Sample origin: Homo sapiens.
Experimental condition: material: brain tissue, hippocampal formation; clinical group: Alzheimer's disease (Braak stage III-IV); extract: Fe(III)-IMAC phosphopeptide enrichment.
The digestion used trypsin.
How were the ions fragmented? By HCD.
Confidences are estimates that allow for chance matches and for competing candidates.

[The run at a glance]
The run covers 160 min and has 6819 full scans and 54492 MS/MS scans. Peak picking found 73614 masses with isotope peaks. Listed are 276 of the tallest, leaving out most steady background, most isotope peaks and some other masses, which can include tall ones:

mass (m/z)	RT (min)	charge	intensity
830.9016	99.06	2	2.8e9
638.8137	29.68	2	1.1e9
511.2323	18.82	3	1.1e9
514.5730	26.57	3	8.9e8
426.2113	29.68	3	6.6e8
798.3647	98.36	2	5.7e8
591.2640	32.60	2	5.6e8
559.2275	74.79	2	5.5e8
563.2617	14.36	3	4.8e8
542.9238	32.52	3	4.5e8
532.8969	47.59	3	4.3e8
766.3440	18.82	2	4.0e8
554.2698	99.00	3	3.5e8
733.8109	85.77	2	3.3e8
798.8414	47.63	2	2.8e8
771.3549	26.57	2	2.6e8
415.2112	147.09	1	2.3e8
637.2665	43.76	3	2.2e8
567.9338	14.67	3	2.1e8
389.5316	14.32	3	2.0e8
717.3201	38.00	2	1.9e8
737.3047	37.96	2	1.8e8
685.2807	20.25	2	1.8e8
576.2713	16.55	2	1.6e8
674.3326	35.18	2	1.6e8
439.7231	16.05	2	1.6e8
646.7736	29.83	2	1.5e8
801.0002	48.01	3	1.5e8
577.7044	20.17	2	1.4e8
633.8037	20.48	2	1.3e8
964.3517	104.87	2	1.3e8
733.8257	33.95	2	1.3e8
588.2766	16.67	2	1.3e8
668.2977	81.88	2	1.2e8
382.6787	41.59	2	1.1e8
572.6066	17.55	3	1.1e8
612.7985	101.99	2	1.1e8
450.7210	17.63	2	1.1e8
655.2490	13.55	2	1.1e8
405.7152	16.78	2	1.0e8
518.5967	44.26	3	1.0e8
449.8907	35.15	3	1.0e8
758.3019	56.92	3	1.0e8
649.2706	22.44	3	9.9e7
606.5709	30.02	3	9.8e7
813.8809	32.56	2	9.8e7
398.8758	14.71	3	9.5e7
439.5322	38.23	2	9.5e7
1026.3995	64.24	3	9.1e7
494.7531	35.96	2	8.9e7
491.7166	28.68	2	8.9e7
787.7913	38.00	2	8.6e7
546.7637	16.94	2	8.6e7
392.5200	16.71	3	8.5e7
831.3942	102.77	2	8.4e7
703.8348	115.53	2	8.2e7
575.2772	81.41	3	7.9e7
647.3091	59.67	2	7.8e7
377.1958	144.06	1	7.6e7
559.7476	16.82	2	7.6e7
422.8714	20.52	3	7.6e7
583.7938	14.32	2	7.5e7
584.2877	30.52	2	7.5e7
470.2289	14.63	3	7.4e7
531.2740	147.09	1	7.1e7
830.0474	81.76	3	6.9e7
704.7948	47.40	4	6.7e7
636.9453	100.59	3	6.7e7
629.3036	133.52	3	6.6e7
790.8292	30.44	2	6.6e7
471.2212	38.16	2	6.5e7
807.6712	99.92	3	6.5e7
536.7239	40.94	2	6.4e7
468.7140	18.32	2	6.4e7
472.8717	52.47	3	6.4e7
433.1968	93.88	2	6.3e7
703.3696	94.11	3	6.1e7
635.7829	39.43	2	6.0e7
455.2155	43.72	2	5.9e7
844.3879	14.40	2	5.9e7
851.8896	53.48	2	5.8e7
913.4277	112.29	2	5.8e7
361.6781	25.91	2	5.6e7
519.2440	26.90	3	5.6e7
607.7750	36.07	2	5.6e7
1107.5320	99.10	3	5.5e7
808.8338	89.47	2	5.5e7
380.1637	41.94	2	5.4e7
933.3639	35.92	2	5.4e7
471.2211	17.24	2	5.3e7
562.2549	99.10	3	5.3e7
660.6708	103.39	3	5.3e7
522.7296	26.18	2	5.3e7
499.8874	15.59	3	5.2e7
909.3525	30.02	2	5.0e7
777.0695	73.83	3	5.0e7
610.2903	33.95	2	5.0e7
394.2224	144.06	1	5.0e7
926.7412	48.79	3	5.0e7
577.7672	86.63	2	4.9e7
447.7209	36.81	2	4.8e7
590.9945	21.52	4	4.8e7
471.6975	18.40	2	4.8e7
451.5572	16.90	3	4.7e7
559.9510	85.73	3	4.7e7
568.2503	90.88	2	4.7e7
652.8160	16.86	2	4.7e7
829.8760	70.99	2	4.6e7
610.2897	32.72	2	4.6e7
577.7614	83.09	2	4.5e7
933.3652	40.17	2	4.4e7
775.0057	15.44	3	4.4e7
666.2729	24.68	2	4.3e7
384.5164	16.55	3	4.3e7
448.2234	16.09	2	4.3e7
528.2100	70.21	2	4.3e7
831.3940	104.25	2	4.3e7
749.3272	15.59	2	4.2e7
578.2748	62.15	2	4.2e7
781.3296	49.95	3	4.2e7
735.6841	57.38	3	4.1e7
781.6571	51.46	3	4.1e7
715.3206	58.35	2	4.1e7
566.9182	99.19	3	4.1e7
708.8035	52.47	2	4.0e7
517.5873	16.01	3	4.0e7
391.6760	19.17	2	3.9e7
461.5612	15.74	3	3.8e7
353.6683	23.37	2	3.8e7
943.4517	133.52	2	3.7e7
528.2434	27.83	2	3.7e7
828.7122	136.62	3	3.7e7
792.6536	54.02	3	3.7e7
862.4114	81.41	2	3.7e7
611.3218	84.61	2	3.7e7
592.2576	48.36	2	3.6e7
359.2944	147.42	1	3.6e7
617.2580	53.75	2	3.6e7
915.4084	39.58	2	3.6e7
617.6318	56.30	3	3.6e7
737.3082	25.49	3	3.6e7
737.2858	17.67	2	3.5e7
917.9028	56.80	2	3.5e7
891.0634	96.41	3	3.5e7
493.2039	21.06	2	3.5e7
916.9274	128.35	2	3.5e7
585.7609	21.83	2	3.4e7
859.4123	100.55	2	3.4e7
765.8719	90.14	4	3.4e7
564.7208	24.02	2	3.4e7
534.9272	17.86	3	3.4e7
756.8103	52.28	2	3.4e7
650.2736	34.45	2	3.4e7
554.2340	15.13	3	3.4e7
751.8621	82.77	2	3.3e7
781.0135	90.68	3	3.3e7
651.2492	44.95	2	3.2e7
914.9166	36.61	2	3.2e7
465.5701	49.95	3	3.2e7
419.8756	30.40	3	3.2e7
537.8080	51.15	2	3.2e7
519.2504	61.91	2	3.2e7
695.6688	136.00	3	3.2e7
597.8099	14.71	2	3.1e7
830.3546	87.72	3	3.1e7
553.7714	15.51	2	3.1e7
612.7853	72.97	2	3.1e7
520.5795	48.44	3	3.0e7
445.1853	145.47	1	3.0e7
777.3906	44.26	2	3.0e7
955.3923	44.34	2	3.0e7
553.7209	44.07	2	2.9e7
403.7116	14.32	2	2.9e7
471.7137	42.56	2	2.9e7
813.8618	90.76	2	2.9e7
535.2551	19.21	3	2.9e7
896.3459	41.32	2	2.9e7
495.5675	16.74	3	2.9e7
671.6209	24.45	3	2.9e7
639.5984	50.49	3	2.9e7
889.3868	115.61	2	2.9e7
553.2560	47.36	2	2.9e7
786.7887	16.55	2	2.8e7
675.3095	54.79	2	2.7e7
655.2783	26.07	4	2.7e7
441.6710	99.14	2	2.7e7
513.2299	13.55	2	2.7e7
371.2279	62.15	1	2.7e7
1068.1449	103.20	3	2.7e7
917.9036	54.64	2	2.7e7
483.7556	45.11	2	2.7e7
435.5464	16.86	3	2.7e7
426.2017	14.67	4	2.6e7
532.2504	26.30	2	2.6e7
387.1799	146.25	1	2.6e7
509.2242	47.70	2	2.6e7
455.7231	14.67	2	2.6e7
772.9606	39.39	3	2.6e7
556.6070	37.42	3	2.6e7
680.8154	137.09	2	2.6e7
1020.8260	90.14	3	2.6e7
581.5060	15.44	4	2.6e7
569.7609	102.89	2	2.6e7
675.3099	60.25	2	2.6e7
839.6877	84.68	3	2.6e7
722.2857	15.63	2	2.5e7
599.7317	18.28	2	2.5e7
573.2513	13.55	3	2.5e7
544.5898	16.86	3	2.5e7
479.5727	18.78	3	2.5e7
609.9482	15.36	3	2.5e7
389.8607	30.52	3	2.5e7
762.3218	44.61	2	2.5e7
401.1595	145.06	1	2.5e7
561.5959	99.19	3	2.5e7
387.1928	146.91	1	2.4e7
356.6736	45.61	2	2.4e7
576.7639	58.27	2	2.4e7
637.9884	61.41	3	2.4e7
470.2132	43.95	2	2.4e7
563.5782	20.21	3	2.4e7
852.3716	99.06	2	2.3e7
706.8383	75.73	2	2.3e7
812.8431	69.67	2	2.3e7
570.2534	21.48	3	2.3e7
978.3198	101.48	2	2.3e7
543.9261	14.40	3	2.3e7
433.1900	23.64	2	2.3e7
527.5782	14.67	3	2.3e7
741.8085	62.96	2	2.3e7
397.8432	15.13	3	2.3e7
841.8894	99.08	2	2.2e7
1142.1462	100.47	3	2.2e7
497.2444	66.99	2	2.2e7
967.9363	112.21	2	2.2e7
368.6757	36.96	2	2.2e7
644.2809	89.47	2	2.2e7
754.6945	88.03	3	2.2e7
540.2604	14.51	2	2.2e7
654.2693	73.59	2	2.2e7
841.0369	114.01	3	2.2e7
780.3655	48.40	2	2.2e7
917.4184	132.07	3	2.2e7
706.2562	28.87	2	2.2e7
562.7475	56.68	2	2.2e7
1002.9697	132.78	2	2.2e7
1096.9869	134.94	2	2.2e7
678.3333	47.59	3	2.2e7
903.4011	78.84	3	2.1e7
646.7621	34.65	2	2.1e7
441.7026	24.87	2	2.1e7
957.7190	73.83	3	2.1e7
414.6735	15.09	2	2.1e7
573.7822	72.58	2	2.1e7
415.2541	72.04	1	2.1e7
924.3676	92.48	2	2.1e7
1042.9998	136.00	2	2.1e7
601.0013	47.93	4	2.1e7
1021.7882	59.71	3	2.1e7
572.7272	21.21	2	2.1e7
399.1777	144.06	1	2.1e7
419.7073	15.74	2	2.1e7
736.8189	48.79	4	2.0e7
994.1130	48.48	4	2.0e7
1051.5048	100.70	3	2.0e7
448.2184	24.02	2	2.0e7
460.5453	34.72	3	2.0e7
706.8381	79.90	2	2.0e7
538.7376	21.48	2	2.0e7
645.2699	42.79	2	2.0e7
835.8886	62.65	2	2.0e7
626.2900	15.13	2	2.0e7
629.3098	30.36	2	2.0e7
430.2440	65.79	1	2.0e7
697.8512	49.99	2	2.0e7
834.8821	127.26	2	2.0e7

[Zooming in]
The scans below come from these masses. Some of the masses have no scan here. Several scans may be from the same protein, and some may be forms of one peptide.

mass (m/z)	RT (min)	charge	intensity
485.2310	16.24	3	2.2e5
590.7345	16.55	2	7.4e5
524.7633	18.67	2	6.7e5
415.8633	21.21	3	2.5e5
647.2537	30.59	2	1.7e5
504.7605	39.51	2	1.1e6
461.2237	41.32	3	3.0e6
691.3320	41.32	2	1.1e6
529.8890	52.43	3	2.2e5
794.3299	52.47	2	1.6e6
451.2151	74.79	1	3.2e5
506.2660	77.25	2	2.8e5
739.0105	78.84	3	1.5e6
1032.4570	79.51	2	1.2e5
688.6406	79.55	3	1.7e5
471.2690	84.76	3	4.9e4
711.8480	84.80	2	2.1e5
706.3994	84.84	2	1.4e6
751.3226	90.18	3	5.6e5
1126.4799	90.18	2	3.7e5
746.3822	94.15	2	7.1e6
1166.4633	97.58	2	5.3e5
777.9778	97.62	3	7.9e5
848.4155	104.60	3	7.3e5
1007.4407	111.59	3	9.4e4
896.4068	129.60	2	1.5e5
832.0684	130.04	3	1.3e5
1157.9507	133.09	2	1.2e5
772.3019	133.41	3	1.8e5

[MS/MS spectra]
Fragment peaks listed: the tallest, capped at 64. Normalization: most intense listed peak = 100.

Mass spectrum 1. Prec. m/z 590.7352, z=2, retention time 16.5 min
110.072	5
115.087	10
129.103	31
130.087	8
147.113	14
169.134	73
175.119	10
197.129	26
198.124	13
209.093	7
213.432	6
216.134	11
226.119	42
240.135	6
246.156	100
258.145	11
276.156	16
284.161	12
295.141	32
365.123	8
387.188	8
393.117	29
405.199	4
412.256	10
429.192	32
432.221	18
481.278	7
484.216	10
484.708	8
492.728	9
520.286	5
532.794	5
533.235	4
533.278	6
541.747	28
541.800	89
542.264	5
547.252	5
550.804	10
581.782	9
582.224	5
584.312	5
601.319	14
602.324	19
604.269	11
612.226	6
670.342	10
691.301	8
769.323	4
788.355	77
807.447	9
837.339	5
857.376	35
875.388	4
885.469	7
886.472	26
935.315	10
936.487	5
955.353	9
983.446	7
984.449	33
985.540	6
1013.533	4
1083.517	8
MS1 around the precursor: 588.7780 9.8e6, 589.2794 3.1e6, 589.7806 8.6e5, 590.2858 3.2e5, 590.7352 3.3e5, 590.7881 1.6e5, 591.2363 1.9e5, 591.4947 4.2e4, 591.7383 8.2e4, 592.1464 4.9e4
Peak annotations:
mz,ion
175.119,y1 +R
246.156,y2 +A
432.221,y4 +AD
547.252,y5 +D
604.269,y6 +G
691.301,y7 +S
788.355,y8 +P
955.353,y9 +S[+79.9663]
226.119,b2 +PQ
393.117,b3 +S[+79.9663]
935.315,b9
857.376,y9-H3PO4
429.192,y9-H3PO4 2+
209.093,b2-NH3
295.141,b3-H3PO4
837.339,b9-H3PO4
198.124,a2
365.123,a3
541.747,p-H3PO4 2+
582.224,p-NH3 2+
Putative peptide: PQS[+79.9663]PSGDADAR
Reliability: 0.99
From: Kelch repeat and BTB domain-containing protein 11 (KBTBD11, O94819)

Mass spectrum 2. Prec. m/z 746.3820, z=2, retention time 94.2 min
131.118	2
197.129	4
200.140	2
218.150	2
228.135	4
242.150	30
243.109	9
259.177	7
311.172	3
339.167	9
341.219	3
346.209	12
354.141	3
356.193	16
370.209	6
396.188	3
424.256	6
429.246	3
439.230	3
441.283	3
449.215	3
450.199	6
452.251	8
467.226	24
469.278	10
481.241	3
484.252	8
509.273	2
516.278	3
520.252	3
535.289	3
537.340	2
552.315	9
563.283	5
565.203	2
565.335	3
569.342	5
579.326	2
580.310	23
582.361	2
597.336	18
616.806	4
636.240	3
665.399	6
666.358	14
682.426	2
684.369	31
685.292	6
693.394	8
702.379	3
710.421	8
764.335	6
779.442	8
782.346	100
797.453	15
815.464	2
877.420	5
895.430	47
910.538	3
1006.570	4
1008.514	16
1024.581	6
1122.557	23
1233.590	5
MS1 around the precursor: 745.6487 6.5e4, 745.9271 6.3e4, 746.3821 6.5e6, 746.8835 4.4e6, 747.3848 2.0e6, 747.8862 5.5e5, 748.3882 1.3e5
Peak annotations:
mz,ion
218.150,y2 +AK
346.209,y4 +GA
685.292,y7 +AST[+79.9663]
782.346,y8 +P
895.430,y9 +I
1008.514,y10 +I
1122.557,y11 +N
242.150,b3 +GAL
370.209,b4 +Q
484.252,b5 +N
597.336,b6 +I
710.421,b7 +I
200.140,y2-H2O
429.246,y5-H3PO4
516.278,y6-H3PO4
684.369,y8-H3PO4
764.335,y8-H2O
797.453,y9-H3PO4
877.420,y9-H2O
910.538,y10-H3PO4
1024.581,y11-H3PO4
1233.590,y12-NH3
616.806,y12-H2O 2+
467.226,b5-NH3
579.326,b6-H2O
580.310,b6-NH3
693.394,b7-NH3
569.342,a6
682.426,a7
228.135,int. NI
243.109,int. QN
341.219,int. NII
356.193,int. LQN
469.278,int. LQNI
565.203,int. PAST[+79.9663]GA
Putative peptide: GALQNIIPAST[+79.9663]GAAK
Reliability: 0.55
Alternatives: GALQNIIPAS[+79.9663]TGAAK, probability 0.40
From: Glyceraldehyde-3-phosphate dehydrogenase (GAPDH, P04406)

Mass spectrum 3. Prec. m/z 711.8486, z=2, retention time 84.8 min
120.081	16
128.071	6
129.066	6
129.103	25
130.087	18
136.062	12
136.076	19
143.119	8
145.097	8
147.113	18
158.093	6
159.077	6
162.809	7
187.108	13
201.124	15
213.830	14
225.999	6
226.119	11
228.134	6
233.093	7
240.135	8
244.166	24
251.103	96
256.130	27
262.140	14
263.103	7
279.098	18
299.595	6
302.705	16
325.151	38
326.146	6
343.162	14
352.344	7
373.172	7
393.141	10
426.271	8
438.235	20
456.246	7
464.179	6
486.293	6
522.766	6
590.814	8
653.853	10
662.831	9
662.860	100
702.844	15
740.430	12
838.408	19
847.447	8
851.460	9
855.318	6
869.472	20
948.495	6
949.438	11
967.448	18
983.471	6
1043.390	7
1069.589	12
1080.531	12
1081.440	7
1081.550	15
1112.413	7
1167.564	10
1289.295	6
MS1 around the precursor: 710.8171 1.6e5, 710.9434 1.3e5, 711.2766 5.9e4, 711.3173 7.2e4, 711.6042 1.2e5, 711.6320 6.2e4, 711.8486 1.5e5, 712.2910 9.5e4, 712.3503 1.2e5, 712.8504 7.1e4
Peak annotations: no assignments
Putative peptide: unidentified

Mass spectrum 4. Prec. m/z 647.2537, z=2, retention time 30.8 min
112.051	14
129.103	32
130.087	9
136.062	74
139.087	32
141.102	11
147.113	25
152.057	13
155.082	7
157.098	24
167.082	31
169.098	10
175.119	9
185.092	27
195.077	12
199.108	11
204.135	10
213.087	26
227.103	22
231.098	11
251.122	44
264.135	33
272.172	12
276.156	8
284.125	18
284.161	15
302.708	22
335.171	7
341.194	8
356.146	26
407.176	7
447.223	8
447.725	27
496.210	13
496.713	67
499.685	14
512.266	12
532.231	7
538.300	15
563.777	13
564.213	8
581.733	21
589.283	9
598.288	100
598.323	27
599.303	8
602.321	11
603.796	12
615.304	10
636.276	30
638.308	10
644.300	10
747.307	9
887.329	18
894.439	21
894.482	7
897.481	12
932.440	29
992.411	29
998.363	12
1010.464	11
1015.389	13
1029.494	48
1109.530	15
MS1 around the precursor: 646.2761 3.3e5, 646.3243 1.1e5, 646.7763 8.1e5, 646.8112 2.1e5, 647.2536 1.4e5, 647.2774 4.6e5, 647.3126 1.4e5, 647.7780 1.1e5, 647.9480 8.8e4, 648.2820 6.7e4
Peak annotations:
mz,ion
147.113,y1 +K
204.135,y2 +G
341.194,y3 +H
644.300,y6 +DST
887.329,y7 +Y[+79.9663]
1015.389,y8 +Q
581.733,y9 2+ +F
407.176,b3 +MFQ
129.103,y1-H2O
130.087,y1-NH3
998.363,y8-NH3
499.685,y8-NH3 2+
251.122,a2
Putative peptide: MFQY[+79.9663]DSTHGK
Reliability: 0.95
From: Glyceraldehyde-3-phosphate dehydrogenase (GAPDH, P04406)

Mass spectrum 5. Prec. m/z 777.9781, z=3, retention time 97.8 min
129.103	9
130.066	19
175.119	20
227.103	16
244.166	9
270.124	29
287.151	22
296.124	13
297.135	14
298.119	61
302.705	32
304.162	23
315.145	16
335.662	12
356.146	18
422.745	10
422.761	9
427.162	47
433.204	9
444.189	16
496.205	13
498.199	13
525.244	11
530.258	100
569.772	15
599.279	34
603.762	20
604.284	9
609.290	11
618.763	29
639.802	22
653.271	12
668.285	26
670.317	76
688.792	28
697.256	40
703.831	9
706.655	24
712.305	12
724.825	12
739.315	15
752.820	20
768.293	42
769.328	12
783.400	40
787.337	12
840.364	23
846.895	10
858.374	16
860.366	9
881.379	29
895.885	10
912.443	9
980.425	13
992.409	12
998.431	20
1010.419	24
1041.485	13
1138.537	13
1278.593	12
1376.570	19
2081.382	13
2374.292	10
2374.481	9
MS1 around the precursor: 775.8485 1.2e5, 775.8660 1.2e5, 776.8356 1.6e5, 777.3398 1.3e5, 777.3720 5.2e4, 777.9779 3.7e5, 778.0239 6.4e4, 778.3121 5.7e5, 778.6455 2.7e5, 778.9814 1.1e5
Peak annotations:
mz,ion
175.119,y1 +R
304.162,y2 +E
433.204,y3 +E
530.258,y4 +P
697.256,y5 +S[+79.9663]
768.293,y6 +A
881.379,y7 +L
1010.419,y8 +E
618.763,y10 2+ +PE
315.145,b2 +QW
444.189,b3 +E
787.337,b8
858.374,b9 +A
599.279,y5-H3PO4
670.317,y6-H3PO4
335.662,y6-H3PO4 2+
783.400,y7-H3PO4
912.443,y8-H3PO4
992.409,y8-H2O
1041.485,y9-H3PO4
1138.537,y10-H3PO4
569.772,y10-H3PO4 2+
653.271,y11-H3PO4 2+
1376.570,y12-H3PO4
688.792,y12-H3PO4 2+
752.820,y14-H3PO4 2+
860.366,y17-H3PO4 2+
895.885,y18-H3PO4 2+
297.135,b2-H2O
298.119,b2-NH3
427.162,b3-NH3
498.199,b4-NH3
712.305,b7-H2O
769.328,b8-H2O
840.364,b9-H2O
998.431,b11-H3PO4
287.151,a2
227.103,int. PE
356.146,int. PEE
Putative peptide: QWEAGSAGAAS[+79.9663]PEELAS[+79.9663]PEER
Reliability: 0.99
From: Kelch repeat and BTB domain-containing protein 11 (KBTBD11, O94819)

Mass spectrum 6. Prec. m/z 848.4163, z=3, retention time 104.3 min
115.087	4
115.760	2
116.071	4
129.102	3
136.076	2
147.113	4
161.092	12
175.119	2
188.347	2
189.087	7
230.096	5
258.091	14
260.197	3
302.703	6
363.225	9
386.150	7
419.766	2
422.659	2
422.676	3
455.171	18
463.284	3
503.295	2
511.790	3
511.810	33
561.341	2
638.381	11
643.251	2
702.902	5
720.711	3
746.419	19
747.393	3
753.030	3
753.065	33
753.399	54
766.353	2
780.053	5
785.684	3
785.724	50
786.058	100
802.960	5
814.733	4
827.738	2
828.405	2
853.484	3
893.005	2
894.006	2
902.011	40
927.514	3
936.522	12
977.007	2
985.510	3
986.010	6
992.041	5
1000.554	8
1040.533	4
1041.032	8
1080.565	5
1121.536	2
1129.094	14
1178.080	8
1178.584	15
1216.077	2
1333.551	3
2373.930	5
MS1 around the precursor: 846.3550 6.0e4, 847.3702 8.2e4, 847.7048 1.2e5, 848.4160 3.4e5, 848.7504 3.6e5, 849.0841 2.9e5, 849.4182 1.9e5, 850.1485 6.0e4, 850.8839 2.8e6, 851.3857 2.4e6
Peak annotations:
mz,ion
175.119,y1 +R
363.225,y6 2+
419.766,y7 2+ +L
463.284,y8 2+ +S
511.810,y9 2+ +P
561.341,y10 2+ +V
638.381,y12 2+ +GP
702.902,y13 2+ +E
746.419,y14 2+ +S
802.960,y15 2+ +I
853.484,y16 2+ +T
902.011,y17 2+ +P
985.510,y18 2+ +S[+79.9663]
1178.080,y21 2+ +PC[+57.0215]Q
785.724,y21 3+
814.733,y22 3+ +S
189.087,b2 +TS
503.295,y9-NH3 2+
893.005,y17-H2O 2+
936.522,y18-H3PO4 2+
1000.554,y19-H3PO4 2+
1040.533,y19-H2O 2+
1041.032,y19-NH3 2+
1080.565,y20-H3PO4 2+
1129.094,y21-H3PO4 2+
643.251,b6-H3PO4
161.092,a2
386.150,int. PC[+57.0215]Q
786.058,y21 3+ 13C
986.010,y18 2+ 13C
1178.584,y21 2+ 13C
Putative peptide: TSPC[+57.0215]QS[+79.9663]PTISEGPVPSLPIRPSR
Reliability: 0.99
From: Synaptojanin-1 (SYNJ1, O43426)

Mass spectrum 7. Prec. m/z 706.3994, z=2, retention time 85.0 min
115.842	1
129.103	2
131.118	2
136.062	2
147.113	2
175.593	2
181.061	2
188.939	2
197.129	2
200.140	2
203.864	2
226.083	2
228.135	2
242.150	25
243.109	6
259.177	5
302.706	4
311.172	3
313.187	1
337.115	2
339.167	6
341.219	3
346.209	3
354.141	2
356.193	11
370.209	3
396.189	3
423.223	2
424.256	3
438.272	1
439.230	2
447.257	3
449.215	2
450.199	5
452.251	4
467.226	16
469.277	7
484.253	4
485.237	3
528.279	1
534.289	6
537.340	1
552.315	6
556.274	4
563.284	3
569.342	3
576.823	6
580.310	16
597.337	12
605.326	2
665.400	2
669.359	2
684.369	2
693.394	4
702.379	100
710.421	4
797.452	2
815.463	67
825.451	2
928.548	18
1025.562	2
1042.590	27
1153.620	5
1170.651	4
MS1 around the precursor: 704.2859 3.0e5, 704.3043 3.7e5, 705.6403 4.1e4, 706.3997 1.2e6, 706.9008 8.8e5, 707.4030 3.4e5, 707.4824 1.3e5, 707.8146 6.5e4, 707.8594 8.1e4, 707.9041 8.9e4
Peak annotations:
mz,ion
147.113,y1 +K
346.209,y4 +GAA
447.257,y5 +T
534.289,y6 +S
605.326,y7 +A
702.379,y8 +P
815.463,y9 +I
928.548,y10 +I
1042.590,y11 +N
1170.651,y12 +Q
242.150,b3 +GAL
370.209,b4 +Q
484.253,b5 +N
597.337,b6 +I
710.421,b7 +I
129.103,y1-H2O
200.140,y2-H2O
684.369,y8-H2O
797.452,y9-H2O
1025.562,y11-NH3
1153.620,y12-NH3
576.823,y12-H2O 2+
467.226,b5-NH3
580.310,b6-NH3
693.394,b7-NH3
569.342,a6
228.135,int. NI
243.109,int. QN
313.187,int. ALQ
341.219,int. NII
356.193,int. LQN
438.272,int. NIIP
469.277,int. LQNI
485.237,int. PASTGA
Putative peptide: GALQNIIPASTGAAK
Reliability: 0.99
From: Glyceraldehyde-3-phosphate dehydrogenase (GAPDH, P04406)

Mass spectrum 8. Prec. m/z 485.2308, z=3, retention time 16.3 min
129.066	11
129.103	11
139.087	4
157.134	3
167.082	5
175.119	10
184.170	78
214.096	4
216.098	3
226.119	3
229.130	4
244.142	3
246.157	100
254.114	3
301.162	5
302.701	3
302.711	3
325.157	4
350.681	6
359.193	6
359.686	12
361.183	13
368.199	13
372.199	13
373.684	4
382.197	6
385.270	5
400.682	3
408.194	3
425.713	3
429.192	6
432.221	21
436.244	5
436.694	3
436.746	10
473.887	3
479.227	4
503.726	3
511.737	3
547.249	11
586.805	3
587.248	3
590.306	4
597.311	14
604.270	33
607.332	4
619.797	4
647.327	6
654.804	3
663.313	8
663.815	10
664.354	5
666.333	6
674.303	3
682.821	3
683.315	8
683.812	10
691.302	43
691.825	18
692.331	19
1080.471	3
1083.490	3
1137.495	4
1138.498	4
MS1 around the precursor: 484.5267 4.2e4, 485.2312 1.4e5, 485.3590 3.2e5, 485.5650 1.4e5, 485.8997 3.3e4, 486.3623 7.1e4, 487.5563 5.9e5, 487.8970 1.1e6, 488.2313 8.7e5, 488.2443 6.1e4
Against scan 1, the neutral mass is about 273.21 Da heavier. Recurring here: that scan's y1, y2, y4, y5, y6 and y7. Shifted by that mass: that scan's b3 to 666.333 (b7 here).
Peak annotations:
mz,ion
175.119,y1 +R
246.157,y2 +A
361.183,y3 +D
432.221,y4 +A
547.249,y5 +D
604.270,y6 +G
691.302,y7 +S
429.192,y9 2+ +S[-18.0106]P
619.797,y12 2+ +RPQ
663.313,y13 2+ +S
691.825,y14 2+ +G
129.066,b2 +AG
216.098,b3 +S
372.199,b4 +R
597.311,b6 +PQ
666.333,b7 +S[-18.0106]
382.197,b8 2+ +P
425.713,b9 2+ +S
511.737,b11 2+ +GD
229.130,y2-NH3
587.248,y6-NH3
654.804,y13-NH3 2+
682.821,y14-H2O 2+
683.315,y14-NH3 2+
325.157,b7-NH3 2+
373.684,b8-NH3 2+
479.227,p-H2O 3+
139.087,int. S[-18.0106]P-CO
167.082,int. S[-18.0106]P
226.119,int. PQ
244.142,int. SR
254.114,int. S[-18.0106]PS
301.162,int. GSR
663.815,y13 2+ 13C
683.812,y14-NH3 2+ 13C
692.331,y14 2+ 13C
Putative peptide: AGSRPQS[-18.0106]PSGDADAR
Reliability: 0.90
From: Kelch repeat and BTB domain-containing protein 11 (KBTBD11, O94819)

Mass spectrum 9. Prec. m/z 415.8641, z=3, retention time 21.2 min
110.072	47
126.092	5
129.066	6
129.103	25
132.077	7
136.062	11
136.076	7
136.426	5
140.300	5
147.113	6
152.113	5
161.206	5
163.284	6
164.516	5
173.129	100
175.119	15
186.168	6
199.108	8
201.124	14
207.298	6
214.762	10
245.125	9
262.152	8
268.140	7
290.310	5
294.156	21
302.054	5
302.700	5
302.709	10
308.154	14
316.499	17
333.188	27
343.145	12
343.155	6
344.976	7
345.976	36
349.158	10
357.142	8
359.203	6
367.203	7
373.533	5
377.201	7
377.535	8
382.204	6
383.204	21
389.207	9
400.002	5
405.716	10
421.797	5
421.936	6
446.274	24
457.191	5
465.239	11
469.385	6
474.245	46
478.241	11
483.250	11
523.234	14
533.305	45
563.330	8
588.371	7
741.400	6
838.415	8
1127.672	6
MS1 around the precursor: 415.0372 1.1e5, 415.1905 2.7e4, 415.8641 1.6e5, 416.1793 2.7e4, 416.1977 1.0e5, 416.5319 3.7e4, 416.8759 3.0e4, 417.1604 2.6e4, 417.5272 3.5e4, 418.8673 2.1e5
Peak annotations:
mz,ion
175.119,y1 +R
262.152,y2 +S
333.188,y3 +A
446.274,y4 +L
533.305,y5 +S
741.400,y7 +AH
523.234,y9 2+ +HS[+79.9663]
349.158,y9 3+
201.124,b2 +SL
357.142,b6 2+
245.125,y2-NH3
405.716,y8-H3PO4 2+
474.245,y9-H3PO4 2+
478.241,b5-H3PO4
308.154,b6-H3PO4 2+
173.129,a2
383.204,p-H3PO4 3+
110.072,H immonium
Putative peptide: SLHS[+79.9663]AHSLASR
Reliability: 0.99
From: Protein transport protein Sec16A (SEC16A, O15027)

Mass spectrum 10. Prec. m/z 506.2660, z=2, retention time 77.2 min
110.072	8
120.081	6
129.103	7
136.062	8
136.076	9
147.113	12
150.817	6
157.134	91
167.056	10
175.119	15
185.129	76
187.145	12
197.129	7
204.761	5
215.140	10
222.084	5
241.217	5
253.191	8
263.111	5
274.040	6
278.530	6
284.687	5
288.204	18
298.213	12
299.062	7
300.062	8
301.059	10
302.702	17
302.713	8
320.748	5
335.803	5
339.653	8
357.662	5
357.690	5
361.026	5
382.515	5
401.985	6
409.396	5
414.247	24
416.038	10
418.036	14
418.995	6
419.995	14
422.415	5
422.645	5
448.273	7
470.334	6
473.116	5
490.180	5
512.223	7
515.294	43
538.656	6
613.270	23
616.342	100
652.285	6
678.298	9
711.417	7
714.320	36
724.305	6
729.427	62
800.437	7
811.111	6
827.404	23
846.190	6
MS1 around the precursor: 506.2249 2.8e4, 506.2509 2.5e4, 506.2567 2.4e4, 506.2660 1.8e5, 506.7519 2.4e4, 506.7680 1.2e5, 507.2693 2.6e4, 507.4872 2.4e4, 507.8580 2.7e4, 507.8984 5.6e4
Peak annotations:
mz,ion
175.119,y1 +R
288.204,y2 +L
512.223,y4 +GS[+79.9663]
613.270,y5 +T
714.320,y6 +T
357.662,y6 2+
827.404,y7 +L
185.129,b2 +AL
298.213,b3 +L
414.247,y4-H3PO4
515.294,y5-H3PO4
616.342,y6-H3PO4
729.427,y7-H3PO4
157.134,a2
187.145,int. LT-CO
197.129,int. LT-H2O
215.140,int. LT
Putative peptide: ALLTTGS[+79.9663]LR
Reliability: 0.99
From: Synaptojanin-1 (SYNJ1, O43426)

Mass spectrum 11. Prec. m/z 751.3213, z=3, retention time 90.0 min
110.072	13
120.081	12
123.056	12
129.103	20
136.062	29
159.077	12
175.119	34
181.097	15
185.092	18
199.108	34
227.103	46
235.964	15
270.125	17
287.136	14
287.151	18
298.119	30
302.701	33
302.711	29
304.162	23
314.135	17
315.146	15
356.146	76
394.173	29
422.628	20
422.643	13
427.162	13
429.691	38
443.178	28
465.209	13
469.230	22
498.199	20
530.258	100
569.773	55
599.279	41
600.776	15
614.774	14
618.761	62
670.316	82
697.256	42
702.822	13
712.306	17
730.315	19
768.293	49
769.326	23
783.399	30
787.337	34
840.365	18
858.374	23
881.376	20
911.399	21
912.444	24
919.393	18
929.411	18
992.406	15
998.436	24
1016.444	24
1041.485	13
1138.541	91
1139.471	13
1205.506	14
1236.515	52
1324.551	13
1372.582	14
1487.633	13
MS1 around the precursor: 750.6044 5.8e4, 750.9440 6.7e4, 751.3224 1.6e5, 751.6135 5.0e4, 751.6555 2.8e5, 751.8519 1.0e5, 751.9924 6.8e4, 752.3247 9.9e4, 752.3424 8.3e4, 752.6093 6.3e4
Relative to scan 5, this peptide measures about 79.97 Da lighter. The peaks in common include scan 5's b9, y1, y2, y4, y5, y6, y7 and y10 2+.
Peak annotations:
mz,ion
175.119,y1 +R
304.162,y2 +E
530.258,y4 +PE
697.256,y5 +S[+79.9663]
768.293,y6 +A
881.376,y7 +L
1139.471,y9 +EE
1236.515,y10 +P
618.761,y10 2+
315.146,b2 +QW
730.315,b7
787.337,b8 +G
858.374,b9 +A
929.411,b10 +A
1016.444,b11 +S
287.136,y2-NH3
599.279,y5-H3PO4
670.316,y6-H3PO4
783.399,y7-H3PO4
912.444,y8-H3PO4
992.406,y8-H2O
1041.485,y9-H3PO4
1138.541,y10-H3PO4
569.773,y10-H3PO4 2+
298.119,b2-NH3
427.162,b3-NH3
498.199,b4-NH3
712.306,b7-H2O
769.326,b8-H2O
840.365,b9-H2O
911.399,b10-H2O
998.436,b11-H2O
287.151,a2
159.077,int. SA
185.092,int. SP
199.108,int. PE-CO
227.103,int. PE
314.135,int. SPE
356.146,int. PEE
443.178,int. SPEE
469.230,int. PEEL
Putative peptide: QWEAGSAGAASPEELAS[+79.9663]PEER
Reliability: 0.99
From: Kelch repeat and BTB domain-containing protein 11 (KBTBD11, O94819)

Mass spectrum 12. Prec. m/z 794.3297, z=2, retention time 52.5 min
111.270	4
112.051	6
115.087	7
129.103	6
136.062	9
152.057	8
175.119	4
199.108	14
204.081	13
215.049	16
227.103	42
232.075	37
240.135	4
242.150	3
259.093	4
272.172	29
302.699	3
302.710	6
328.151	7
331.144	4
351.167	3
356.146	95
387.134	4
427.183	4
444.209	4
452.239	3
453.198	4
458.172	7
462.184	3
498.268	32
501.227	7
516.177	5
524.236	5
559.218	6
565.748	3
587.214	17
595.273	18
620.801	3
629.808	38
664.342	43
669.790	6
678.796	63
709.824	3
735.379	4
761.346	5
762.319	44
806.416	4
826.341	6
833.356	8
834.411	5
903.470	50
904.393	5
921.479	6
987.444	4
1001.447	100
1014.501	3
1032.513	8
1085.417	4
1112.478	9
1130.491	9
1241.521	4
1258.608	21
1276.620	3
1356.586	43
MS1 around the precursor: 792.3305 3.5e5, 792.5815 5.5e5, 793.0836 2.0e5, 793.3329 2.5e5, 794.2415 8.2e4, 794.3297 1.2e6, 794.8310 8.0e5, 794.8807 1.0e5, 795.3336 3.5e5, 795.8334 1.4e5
Peak annotations:
mz,ion
175.119,y1 +R
272.172,y2 +P
498.268,y4 +PE
762.319,y6 +PS[+79.9663]
833.356,y7 +A
904.393,y8 +A
1001.447,y9 +P
501.227,y9 2+
1130.491,y10 +E
565.748,y10 2+
1356.586,y12 +PE
678.796,y12 2+
232.075,b2 +AC[+57.0215]
458.172,b4 +PE
587.214,b5 +E
826.341,b8 +PAA
664.342,y6-H3PO4
735.379,y7-H3PO4
806.416,y8-H3PO4
903.470,y9-H3PO4
452.239,y9-H3PO4 2+
1032.513,y10-H3PO4
1112.478,y10-H2O
1241.521,y11-H2O
1258.608,y12-H3PO4
629.808,y12-H3PO4 2+
669.790,y12-H2O 2+
709.824,y13-H3PO4 2+
204.081,a2
559.218,a5
199.108,int. PE-CO
227.103,int. PE
240.135,int. PAA
259.093,int. EE
356.146,int. PEE
387.134,int. C[+57.0215]PE
427.183,int. EEPA
453.198,int. PEEP
516.177,int. C[+57.0215]PEE
524.236,int. PEEPA
595.273,int. PEEPAA
Putative peptide: AC[+57.0215]PEEPAAPS[+79.9663]PEPR
Reliability: 0.99
From: Kelch repeat and BTB domain-containing protein 11 (KBTBD11, O94819)

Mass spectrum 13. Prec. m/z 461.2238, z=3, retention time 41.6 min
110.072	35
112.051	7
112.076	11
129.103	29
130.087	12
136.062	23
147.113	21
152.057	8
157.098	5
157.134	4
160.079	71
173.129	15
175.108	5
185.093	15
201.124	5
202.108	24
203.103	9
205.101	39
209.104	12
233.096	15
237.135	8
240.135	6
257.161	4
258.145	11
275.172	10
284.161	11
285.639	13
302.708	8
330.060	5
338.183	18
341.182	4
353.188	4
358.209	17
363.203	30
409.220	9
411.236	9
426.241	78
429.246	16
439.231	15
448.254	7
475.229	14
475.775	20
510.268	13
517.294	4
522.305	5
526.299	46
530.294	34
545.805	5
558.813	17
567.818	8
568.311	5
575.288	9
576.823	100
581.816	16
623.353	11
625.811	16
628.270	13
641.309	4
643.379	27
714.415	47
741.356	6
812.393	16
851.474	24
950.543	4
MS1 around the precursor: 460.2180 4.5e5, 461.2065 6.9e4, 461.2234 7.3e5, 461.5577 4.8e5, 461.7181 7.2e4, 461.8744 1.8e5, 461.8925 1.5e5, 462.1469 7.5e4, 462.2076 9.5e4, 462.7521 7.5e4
Peak annotations:
mz,ion
147.113,y1 +K
275.172,y2 +Q
628.270,y5 +TAT[+79.9663]
741.356,y6 +I
812.393,y7 +A
475.229,y8 2+ +H
575.288,y10 2+ +TV
625.811,y11 2+ +T
233.096,b2 +MT
285.639,b5 2+ +TVH
641.309,b6 +A
129.103,y1-H2O
130.087,y1-NH3
257.161,y2-H2O
258.145,y2-NH3
358.209,y3-H3PO4
429.246,y4-H3PO4
530.294,y5-H3PO4
643.379,y6-H3PO4
714.415,y7-H3PO4
851.474,y8-H3PO4
426.241,y8-H3PO4 2+
950.543,y9-H3PO4
475.775,y9-H3PO4 2+
526.299,y10-H3PO4 2+
576.823,y11-H3PO4 2+
205.101,a2
173.129,int. TV-CO
175.108,int. TT-CO
185.093,int. TT-H2O
201.124,int. TV
203.103,int. TT
209.104,int. HA
237.135,int. VH
338.183,int. TVH
409.220,int. TVHA
439.231,int. TTVH
110.072,H immonium
Putative peptide: MTTVHAITAT[+79.9663]QK
Reliability: 0.90
Alternatives: MTTVHAIT[+79.9663]ATQK, probability 0.05
From: Glyceraldehyde-3-phosphate dehydrogenase (GAPDH, P04406)

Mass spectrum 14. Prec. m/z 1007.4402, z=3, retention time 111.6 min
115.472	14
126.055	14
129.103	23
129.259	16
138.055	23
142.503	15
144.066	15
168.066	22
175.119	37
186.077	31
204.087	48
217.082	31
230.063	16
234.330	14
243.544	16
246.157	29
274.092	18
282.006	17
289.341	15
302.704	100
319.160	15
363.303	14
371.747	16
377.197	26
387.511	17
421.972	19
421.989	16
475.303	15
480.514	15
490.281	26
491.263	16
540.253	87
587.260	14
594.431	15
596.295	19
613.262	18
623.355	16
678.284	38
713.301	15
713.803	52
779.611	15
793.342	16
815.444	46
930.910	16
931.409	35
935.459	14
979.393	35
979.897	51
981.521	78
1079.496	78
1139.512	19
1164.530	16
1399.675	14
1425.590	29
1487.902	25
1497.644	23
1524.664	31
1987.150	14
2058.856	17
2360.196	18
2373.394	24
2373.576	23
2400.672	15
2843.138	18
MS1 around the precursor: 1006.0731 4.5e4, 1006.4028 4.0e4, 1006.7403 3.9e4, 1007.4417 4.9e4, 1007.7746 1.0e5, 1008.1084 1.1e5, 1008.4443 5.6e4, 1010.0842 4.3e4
Peak annotations:
mz,ion
175.119,y1 +R
246.157,y2 +A
377.197,y3 +M
490.281,y4 +L
815.444,y7 +PDL
1079.496,y9 +PS[+79.9663]
540.253,y9 2+
613.262,b12 2+
1425.590,b14 +EA
713.301,b14 2+
1524.664,b15 +V
981.521,y9-H3PO4
491.263,y9-H3PO4 2+
Putative peptide: DM[+15.9949]PHPLAGSSSEEAVGGDSTPS[+79.9663]PDLLMAR
Reliability: 0.90
From: Sorting nexin-30 (SNX30, Q5VWJ9)

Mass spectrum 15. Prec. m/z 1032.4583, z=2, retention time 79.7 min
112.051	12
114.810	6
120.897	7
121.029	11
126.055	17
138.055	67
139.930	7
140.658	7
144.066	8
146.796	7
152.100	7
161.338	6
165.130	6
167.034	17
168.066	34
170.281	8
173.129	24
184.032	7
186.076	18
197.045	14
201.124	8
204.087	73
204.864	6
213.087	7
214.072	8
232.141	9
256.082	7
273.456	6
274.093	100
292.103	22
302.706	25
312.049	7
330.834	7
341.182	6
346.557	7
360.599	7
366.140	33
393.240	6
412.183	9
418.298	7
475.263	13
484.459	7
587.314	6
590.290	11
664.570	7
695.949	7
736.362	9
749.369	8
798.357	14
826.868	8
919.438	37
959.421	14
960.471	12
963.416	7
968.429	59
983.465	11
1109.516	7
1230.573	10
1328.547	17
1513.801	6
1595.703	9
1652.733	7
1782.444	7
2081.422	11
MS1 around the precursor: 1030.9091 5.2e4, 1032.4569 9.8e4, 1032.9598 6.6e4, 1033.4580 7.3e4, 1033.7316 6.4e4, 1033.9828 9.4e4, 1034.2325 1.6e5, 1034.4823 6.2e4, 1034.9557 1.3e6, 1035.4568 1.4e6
Peak annotations:
mz,ion
232.141,y2 +GR
475.263,y5 +SGV
590.290,y6 +D
960.471,y9 +QEL
1328.547,y12 +SNS[+79.9663]
1595.703,y15 +PGL
798.357,y15 2+
1652.733,y16 +G
826.868,y16 2+
968.429,y19 2+ +PDA
412.183,b5
736.362,b9
1230.573,y12-H3PO4
749.369,y15-H3PO4 2+
959.421,y19-H2O 2+
983.465,p-H3PO4 2+
Putative peptide: GAPDAGPGLSNS[+79.9663]QELDSGVGR
Reliability: 0.85
From: PDZ domain-containing protein 4 (PDZD4, Q76G19)

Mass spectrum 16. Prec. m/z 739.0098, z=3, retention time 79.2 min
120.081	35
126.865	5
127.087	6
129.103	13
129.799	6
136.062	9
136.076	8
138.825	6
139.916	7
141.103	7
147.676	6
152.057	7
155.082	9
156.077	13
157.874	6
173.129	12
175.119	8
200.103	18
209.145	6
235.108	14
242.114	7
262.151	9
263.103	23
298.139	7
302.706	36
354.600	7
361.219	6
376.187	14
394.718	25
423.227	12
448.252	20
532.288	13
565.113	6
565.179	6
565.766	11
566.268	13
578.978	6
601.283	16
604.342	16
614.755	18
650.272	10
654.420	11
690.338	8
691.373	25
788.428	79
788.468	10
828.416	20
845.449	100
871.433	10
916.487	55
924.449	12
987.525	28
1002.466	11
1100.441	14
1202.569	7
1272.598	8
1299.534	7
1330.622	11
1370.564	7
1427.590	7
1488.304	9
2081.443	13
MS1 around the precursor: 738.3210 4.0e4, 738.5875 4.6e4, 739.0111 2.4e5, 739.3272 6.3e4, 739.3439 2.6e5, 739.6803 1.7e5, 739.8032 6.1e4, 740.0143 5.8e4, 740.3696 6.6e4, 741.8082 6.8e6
Peak annotations:
mz,ion
175.119,y1 +R
262.151,y2 +S
361.219,y3 +V
448.252,y4 +S
604.342,y6 +GV
691.373,y7 +S
788.428,y8 +P
394.718,y8 2+
845.449,y9 +G
423.227,y9 2+
916.487,y10 +A
987.525,y11 +A
263.103,b2 +FD
376.187,b3 +L
1100.441,b10
614.755,b11 2+ +Q
1299.534,b12 +A
650.272,b12 2+
1370.564,b13 +A
1427.590,b14 +G
828.416,y9-NH3
871.433,y19-H3PO4 2+
1002.466,b10-H3PO4
565.766,b11-H3PO4 2+
601.283,b12-H3PO4 2+
1272.598,b13-H3PO4
235.108,a2
127.087,int. GP-CO
155.082,int. GP
200.103,int. AQ
242.114,int. GPS
120.081,F immonium
566.268,b11-H3PO4 2+ 13C
Putative peptide: FDLSGS[+79.9663]RGEAQAAGPSGVSVSR
Reliability: 0.55
Alternatives: FDLS[+79.9663]GSRGEAQAAGPSGVSVSR, probability 0.45
From: Kelch repeat and BTB domain-containing protein 11 (KBTBD11, O94819)

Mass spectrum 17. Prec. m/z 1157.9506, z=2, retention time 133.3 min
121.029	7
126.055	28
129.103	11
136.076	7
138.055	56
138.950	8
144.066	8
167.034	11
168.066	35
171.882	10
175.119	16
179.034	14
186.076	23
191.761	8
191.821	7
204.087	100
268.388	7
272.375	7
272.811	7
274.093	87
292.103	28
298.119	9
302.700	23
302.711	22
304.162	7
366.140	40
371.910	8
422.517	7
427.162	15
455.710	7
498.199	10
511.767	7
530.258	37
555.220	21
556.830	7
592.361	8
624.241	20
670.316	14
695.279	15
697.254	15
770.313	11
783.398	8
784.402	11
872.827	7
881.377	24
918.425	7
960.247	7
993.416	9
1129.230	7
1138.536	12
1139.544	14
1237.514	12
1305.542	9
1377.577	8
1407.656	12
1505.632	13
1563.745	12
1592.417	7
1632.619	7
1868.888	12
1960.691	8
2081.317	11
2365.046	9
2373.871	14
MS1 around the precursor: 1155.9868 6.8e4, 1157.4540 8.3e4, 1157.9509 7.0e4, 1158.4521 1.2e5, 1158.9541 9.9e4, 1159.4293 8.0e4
Against scan 5, the neutral mass is about 17.03 Da lighter. Recurring here: scan 5's y1, y2, y4, y5 and y7. Moved by the same mass: scan 5's b2 to 298.119, b3 to 427.162, b8 to 770.313.
Peak annotations:
mz,ion
175.119,y1 +R
304.162,y2 +E
530.258,y4 +PE
697.254,y5 +S[+79.9663]
881.377,y7 +LA
298.119,b2 +[-17.0265]-QW
427.162,b3 +E
498.199,b4 +A
555.220,b5 +G
770.313,b8 +SAG
670.316,y6-H3PO4
783.398,y7-H3PO4
1138.536,y10-H3PO4
1305.542,y11-H3PO4
624.241,b6-H2O
695.279,b7-H2O
1139.544,y10-H3PO4 13C
Putative peptide: [-17.0265]-QWEAGSAGAAS[+79.9663]PEELAS[+79.9663]PEER
Reliability: 0.98
From: Kelch repeat and BTB domain-containing protein 11 (KBTBD11, O94819)

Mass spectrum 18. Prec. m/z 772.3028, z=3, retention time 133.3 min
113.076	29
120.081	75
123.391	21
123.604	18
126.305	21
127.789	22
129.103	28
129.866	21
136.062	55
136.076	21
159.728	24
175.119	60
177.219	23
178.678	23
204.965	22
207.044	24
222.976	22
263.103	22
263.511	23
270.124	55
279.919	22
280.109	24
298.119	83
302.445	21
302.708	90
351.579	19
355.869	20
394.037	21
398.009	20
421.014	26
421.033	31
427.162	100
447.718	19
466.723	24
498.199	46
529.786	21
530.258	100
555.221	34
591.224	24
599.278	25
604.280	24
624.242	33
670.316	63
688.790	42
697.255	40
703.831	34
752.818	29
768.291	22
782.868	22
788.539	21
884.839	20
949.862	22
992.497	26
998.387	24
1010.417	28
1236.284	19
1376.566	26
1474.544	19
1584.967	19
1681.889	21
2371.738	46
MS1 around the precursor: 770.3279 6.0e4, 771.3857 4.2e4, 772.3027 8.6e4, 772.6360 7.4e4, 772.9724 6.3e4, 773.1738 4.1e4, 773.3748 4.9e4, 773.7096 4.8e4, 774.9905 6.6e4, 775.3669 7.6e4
The same neutral mass as scan 17, in a different charge state and at about the same time. The peaks in common include that scan's b2, b3, b4, b5, y1, y4 and y5.
Peak annotations:
mz,ion
175.119,y1 +R
530.258,y4 +PEE
697.255,y5 +S[+79.9663]
768.291,y6 +A
1010.417,y8 +EL
1474.544,y12
298.119,b2 +[-17.0265]-QW
427.162,b3 +E
498.199,b4 +A
555.221,b5 +G
599.278,y5-H3PO4
670.316,y6-H3PO4
1376.566,y12-H3PO4
688.790,y12-H3PO4 2+
752.818,y14-H3PO4 2+
280.109,b2-H2O
624.242,b6-H2O
270.124,a2
Putative peptide: [-17.0265]-QWEAGSAGAAS[+79.9663]PEELAS[+79.9663]PEER
Reliability: 0.99
From: Kelch repeat and BTB domain-containing protein 11 (KBTBD11, O94819)

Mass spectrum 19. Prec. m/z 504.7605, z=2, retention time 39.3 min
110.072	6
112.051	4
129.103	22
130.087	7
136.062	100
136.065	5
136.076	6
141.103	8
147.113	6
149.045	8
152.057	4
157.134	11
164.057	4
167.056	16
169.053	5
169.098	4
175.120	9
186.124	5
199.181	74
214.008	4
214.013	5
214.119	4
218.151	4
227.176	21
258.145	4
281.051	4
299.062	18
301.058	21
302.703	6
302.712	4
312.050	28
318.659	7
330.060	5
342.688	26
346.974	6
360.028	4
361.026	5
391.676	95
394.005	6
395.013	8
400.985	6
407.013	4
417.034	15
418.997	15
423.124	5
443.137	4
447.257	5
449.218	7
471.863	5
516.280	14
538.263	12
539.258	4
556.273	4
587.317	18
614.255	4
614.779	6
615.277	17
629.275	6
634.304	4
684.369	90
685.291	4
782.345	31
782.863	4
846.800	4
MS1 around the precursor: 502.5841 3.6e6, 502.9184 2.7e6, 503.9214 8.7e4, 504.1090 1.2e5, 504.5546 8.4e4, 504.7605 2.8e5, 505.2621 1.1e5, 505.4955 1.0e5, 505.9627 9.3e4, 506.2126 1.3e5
Peak annotations:
mz,ion
147.113,y1 +K
218.151,y2 +A
447.257,y5 +TGA
614.255,y6 +S[+79.9663]
685.291,y7 +A
782.345,y8 +P
391.676,y8 2+
227.176,b2 +II
129.103,y1-H2O
130.087,y1-NH3
516.280,y6-H3PO4
587.317,y7-H3PO4
684.369,y8-H3PO4
342.688,y8-H3PO4 2+
199.181,a2
141.103,int. PA-CO
169.098,int. PA
Putative peptide: IIPAS[+79.9663]TGAAK
Reliability: 0.95
From: Glyceraldehyde-3-phosphate dehydrogenase (GAPDH, P04406) (or a close relative)

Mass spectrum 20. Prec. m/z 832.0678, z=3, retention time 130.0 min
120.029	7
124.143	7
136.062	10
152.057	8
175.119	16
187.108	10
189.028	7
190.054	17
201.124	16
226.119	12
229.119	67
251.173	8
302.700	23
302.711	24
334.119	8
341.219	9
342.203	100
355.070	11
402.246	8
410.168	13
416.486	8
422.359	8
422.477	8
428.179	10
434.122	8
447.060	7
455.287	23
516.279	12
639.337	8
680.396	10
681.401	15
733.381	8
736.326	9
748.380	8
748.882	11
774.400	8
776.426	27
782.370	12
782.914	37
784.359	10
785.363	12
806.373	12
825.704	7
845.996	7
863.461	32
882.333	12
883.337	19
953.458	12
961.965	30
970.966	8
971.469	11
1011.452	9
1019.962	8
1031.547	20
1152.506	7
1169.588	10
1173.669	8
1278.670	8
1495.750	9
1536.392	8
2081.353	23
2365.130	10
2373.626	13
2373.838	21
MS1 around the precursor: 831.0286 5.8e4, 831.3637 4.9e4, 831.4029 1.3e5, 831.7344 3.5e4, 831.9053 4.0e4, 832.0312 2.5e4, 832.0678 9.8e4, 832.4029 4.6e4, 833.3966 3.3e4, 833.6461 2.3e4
Peak annotations:
mz,ion
175.119,y1 +R
402.246,y3 +LN
776.426,y7
863.461,y8 +S
1031.547,y10 +PA
516.279,y10 2+
806.373,y16 2+
1019.962,y21 2+
229.119,b2 +DL
342.203,b3 +I
455.287,b4 +L
970.966,y21-H3PO4 2+
1011.452,y21-NH3 2+
201.124,a2
226.119,int. PAG
341.219,int. LLN
428.179,int. PN[+0.9840]GGT
971.469,y21-H3PO4 2+ 13C
Putative peptide: DLILPN[+0.9840]GGTPAGT[+79.9663]SSPASSSSLLNR isolated at M+1
Reliability: 0.90
From: Sorting nexin-30 (SNX30, Q5VWJ9)

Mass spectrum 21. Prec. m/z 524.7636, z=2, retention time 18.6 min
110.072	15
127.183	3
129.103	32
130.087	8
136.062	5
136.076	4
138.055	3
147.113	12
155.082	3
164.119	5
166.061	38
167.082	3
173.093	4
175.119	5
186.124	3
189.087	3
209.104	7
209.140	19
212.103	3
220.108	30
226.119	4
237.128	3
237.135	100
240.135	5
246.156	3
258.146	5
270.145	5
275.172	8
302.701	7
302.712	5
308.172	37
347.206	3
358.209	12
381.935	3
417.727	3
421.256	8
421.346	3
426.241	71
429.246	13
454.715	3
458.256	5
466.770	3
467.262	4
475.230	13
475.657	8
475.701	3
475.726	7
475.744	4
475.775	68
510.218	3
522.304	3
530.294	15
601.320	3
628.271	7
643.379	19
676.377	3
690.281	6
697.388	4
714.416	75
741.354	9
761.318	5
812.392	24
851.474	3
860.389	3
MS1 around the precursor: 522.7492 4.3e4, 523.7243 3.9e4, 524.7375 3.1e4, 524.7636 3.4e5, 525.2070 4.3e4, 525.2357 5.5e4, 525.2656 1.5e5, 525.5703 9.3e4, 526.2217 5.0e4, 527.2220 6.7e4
Against scan 13, the neutral mass is about 333.14 Da lighter. Shared peaks include scan 13's y1, y2, y5, y6, y7 and y8 2+. Shifted by that mass: scan 13's b6 to 308.172 (b3 here).
Peak annotations:
mz,ion
147.113,y1 +K
275.172,y2 +Q
628.271,y5 +TAT[+79.9663]
741.354,y6 +I
812.392,y7 +A
475.230,y8 2+ +H
237.135,b2 +VH
308.172,b3 +A
421.256,b4 +I
522.304,b5 +T
129.103,y1-H2O
130.087,y1-NH3
258.146,y2-NH3
358.209,y3-H3PO4
429.246,y4-H3PO4
530.294,y5-H3PO4
643.379,y6-H3PO4
714.416,y7-H3PO4
851.474,y8-H3PO4
426.241,y8-H3PO4 2+
676.377,b7-H3PO4
209.140,a2
475.775,p-H3PO4 2+
155.082,int. TA-H2O
173.093,int. TA
209.104,int. HA
110.072,H immonium
Putative peptide: VHAITAT[+79.9663]QK
Reliability: 0.99
From: Glyceraldehyde-3-phosphate dehydrogenase (GAPDH, P04406)

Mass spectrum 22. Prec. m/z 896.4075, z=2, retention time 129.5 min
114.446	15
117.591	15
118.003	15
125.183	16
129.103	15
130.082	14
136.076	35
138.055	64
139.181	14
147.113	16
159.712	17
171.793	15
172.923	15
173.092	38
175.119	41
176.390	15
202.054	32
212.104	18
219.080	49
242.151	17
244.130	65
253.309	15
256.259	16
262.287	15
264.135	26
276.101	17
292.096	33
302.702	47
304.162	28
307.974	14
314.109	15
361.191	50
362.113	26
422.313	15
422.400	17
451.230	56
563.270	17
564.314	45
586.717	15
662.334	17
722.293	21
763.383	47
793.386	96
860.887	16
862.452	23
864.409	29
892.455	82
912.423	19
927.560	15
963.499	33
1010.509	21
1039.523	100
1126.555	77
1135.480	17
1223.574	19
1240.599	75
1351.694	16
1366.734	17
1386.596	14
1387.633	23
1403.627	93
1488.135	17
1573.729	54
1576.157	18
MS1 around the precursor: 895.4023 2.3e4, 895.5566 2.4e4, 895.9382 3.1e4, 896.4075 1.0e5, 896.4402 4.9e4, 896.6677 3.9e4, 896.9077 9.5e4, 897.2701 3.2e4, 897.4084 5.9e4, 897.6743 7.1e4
Peak annotations: no assignments
Putative peptide: none found

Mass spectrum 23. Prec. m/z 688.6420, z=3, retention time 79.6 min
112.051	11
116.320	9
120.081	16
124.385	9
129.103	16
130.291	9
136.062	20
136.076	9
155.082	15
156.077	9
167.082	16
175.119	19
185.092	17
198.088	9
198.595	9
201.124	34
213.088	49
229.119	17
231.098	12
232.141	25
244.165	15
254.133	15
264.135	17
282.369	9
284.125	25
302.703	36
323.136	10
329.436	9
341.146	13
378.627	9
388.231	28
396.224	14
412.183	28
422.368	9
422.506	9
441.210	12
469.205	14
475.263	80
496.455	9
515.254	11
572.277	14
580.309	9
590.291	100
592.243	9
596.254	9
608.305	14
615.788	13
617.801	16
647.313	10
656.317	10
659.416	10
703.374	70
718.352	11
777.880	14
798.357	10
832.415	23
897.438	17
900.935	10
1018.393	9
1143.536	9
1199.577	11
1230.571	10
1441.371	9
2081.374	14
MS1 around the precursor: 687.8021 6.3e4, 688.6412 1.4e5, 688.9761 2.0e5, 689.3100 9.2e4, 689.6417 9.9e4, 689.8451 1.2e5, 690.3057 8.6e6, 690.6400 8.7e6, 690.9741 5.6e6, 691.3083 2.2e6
Same neutral mass as scan 15, at another charge and at about the same time. Shared peaks include scan 15's b5, y2, y5, y6 and y15 2+.
Peak annotations:
mz,ion
175.119,y1 +R
232.141,y2 +G
388.231,y4 +GV
475.263,y5 +S
590.291,y6 +D
703.374,y7 +L
832.415,y8 +E
798.357,y15 2+
341.146,b4
412.183,b5 +A
469.205,b6 +G
572.277,y6-H2O
515.254,y10-H3PO4 2+
1143.536,y11-H3PO4
1230.571,y12-H3PO4
615.788,y12-H3PO4 2+
777.880,y16-H3PO4 2+
323.136,b4-H2O
718.352,b9-H2O
441.210,a6
155.082,int. GP
185.092,int. PD-CO
201.124,int. LS
213.088,int. PD
229.119,int. LD
284.125,int. APD
Putative peptide: GAPDAGPGLSNS[+79.9663]QELDSGVGR
Reliability: 0.98
From: PDZ domain-containing protein 4 (PDZD4, Q76G19)

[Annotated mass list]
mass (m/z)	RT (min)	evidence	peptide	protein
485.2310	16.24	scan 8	AGSRPQS[-18.0106]PSGDADAR	KBTBD11
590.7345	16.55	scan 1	PQS[+79.9663]PSGDADAR	KBTBD11
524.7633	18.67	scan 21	VHAITAT[+79.9663]QK	GAPDH
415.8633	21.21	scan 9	SLHS[+79.9663]AHSLASR	SEC16A
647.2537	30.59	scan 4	MFQY[+79.9663]DSTHGK	GAPDH
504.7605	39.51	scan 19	IIPAS[+79.9663]TGAAK	GAPDH (or a close relative)
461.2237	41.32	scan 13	MTTVHAITAT[+79.9663]QK (site uncertain)	GAPDH
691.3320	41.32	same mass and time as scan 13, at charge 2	MTTVHAITAT[+79.9663]QK (site uncertain)	GAPDH
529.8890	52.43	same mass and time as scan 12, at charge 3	AC[+57.0215]PEEPAAPS[+79.9663]PEPR	KBTBD11
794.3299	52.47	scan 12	AC[+57.0215]PEEPAAPS[+79.9663]PEPR	KBTBD11
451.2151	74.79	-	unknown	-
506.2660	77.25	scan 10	ALLTTGS[+79.9663]LR	SYNJ1
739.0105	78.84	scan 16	FDLSGS[+79.9663]RGEAQAAGPSGVSVSR (site uncertain)	KBTBD11
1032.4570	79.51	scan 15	GAPDAGPGLSNS[+79.9663]QELDSGVGR	PDZD4
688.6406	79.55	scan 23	GAPDAGPGLSNS[+79.9663]QELDSGVGR	PDZD4
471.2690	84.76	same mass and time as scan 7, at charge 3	GALQNIIPASTGAAK	GAPDH
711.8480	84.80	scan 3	unknown	-
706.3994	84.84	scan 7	GALQNIIPASTGAAK	GAPDH
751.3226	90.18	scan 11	QWEAGSAGAASPEELAS[+79.9663]PEER	KBTBD11
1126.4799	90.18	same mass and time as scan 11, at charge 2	QWEAGSAGAASPEELAS[+79.9663]PEER	KBTBD11
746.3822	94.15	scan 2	GALQNIIPAST[+79.9663]GAAK (site uncertain)	GAPDH
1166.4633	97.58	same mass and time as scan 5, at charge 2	QWEAGSAGAAS[+79.9663]PEELAS[+79.9663]PEER	KBTBD11
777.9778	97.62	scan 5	QWEAGSAGAAS[+79.9663]PEELAS[+79.9663]PEER	KBTBD11
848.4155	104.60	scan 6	TSPC[+57.0215]QS[+79.9663]PTISEGPVPSLPIRPSR	SYNJ1
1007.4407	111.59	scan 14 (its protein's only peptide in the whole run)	DM[+15.9949]PHPLAGSSSEEAVGGDSTPS[+79.9663]PDLLMAR	SNX30 (rests on one peptide)
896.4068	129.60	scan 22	unknown	-
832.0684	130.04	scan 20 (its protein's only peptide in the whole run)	DLILPN[+0.9840]GGTPAGT[+79.9663]SSPASSSSLLNR isolated at M+1	SNX30 (rests on one peptide)
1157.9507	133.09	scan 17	[-17.0265]-QWEAGSAGAAS[+79.9663]PEELAS[+79.9663]PEER	KBTBD11
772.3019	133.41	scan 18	[-17.0265]-QWEAGSAGAAS[+79.9663]PEELAS[+79.9663]PEER	KBTBD11

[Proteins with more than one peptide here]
- Scans 1, 5, 8, 11, 12, 16, 17 and 18: 5 peptides of Kelch repeat and BTB domain-containing protein 11 (KBTBD11, O94819). These scans cover residues 77-111, 308-322 and 505-526 of its 623 residues.
- Scans 2, 4, 7, 13, 19 and 21: 5 peptides of Glyceraldehyde-3-phosphate dehydrogenase (GAPDH, P04406). These scans cover residues 46-55, 175-186 and 201-215 of its 335 residues. 1 of the peptides could also come from a close relative.
- Scans 6 and 10: 2 peptides of Synaptojanin-1 (SYNJ1, O43426). These scans cover residues 495-503 and 1048-1070 of its 1573 residues.
- Scans 14 and 20: 2 peptides of Sorting nexin-30 (SNX30, Q5VWJ9). These scans cover residues 19-47 and 53-77 of its 437 residues.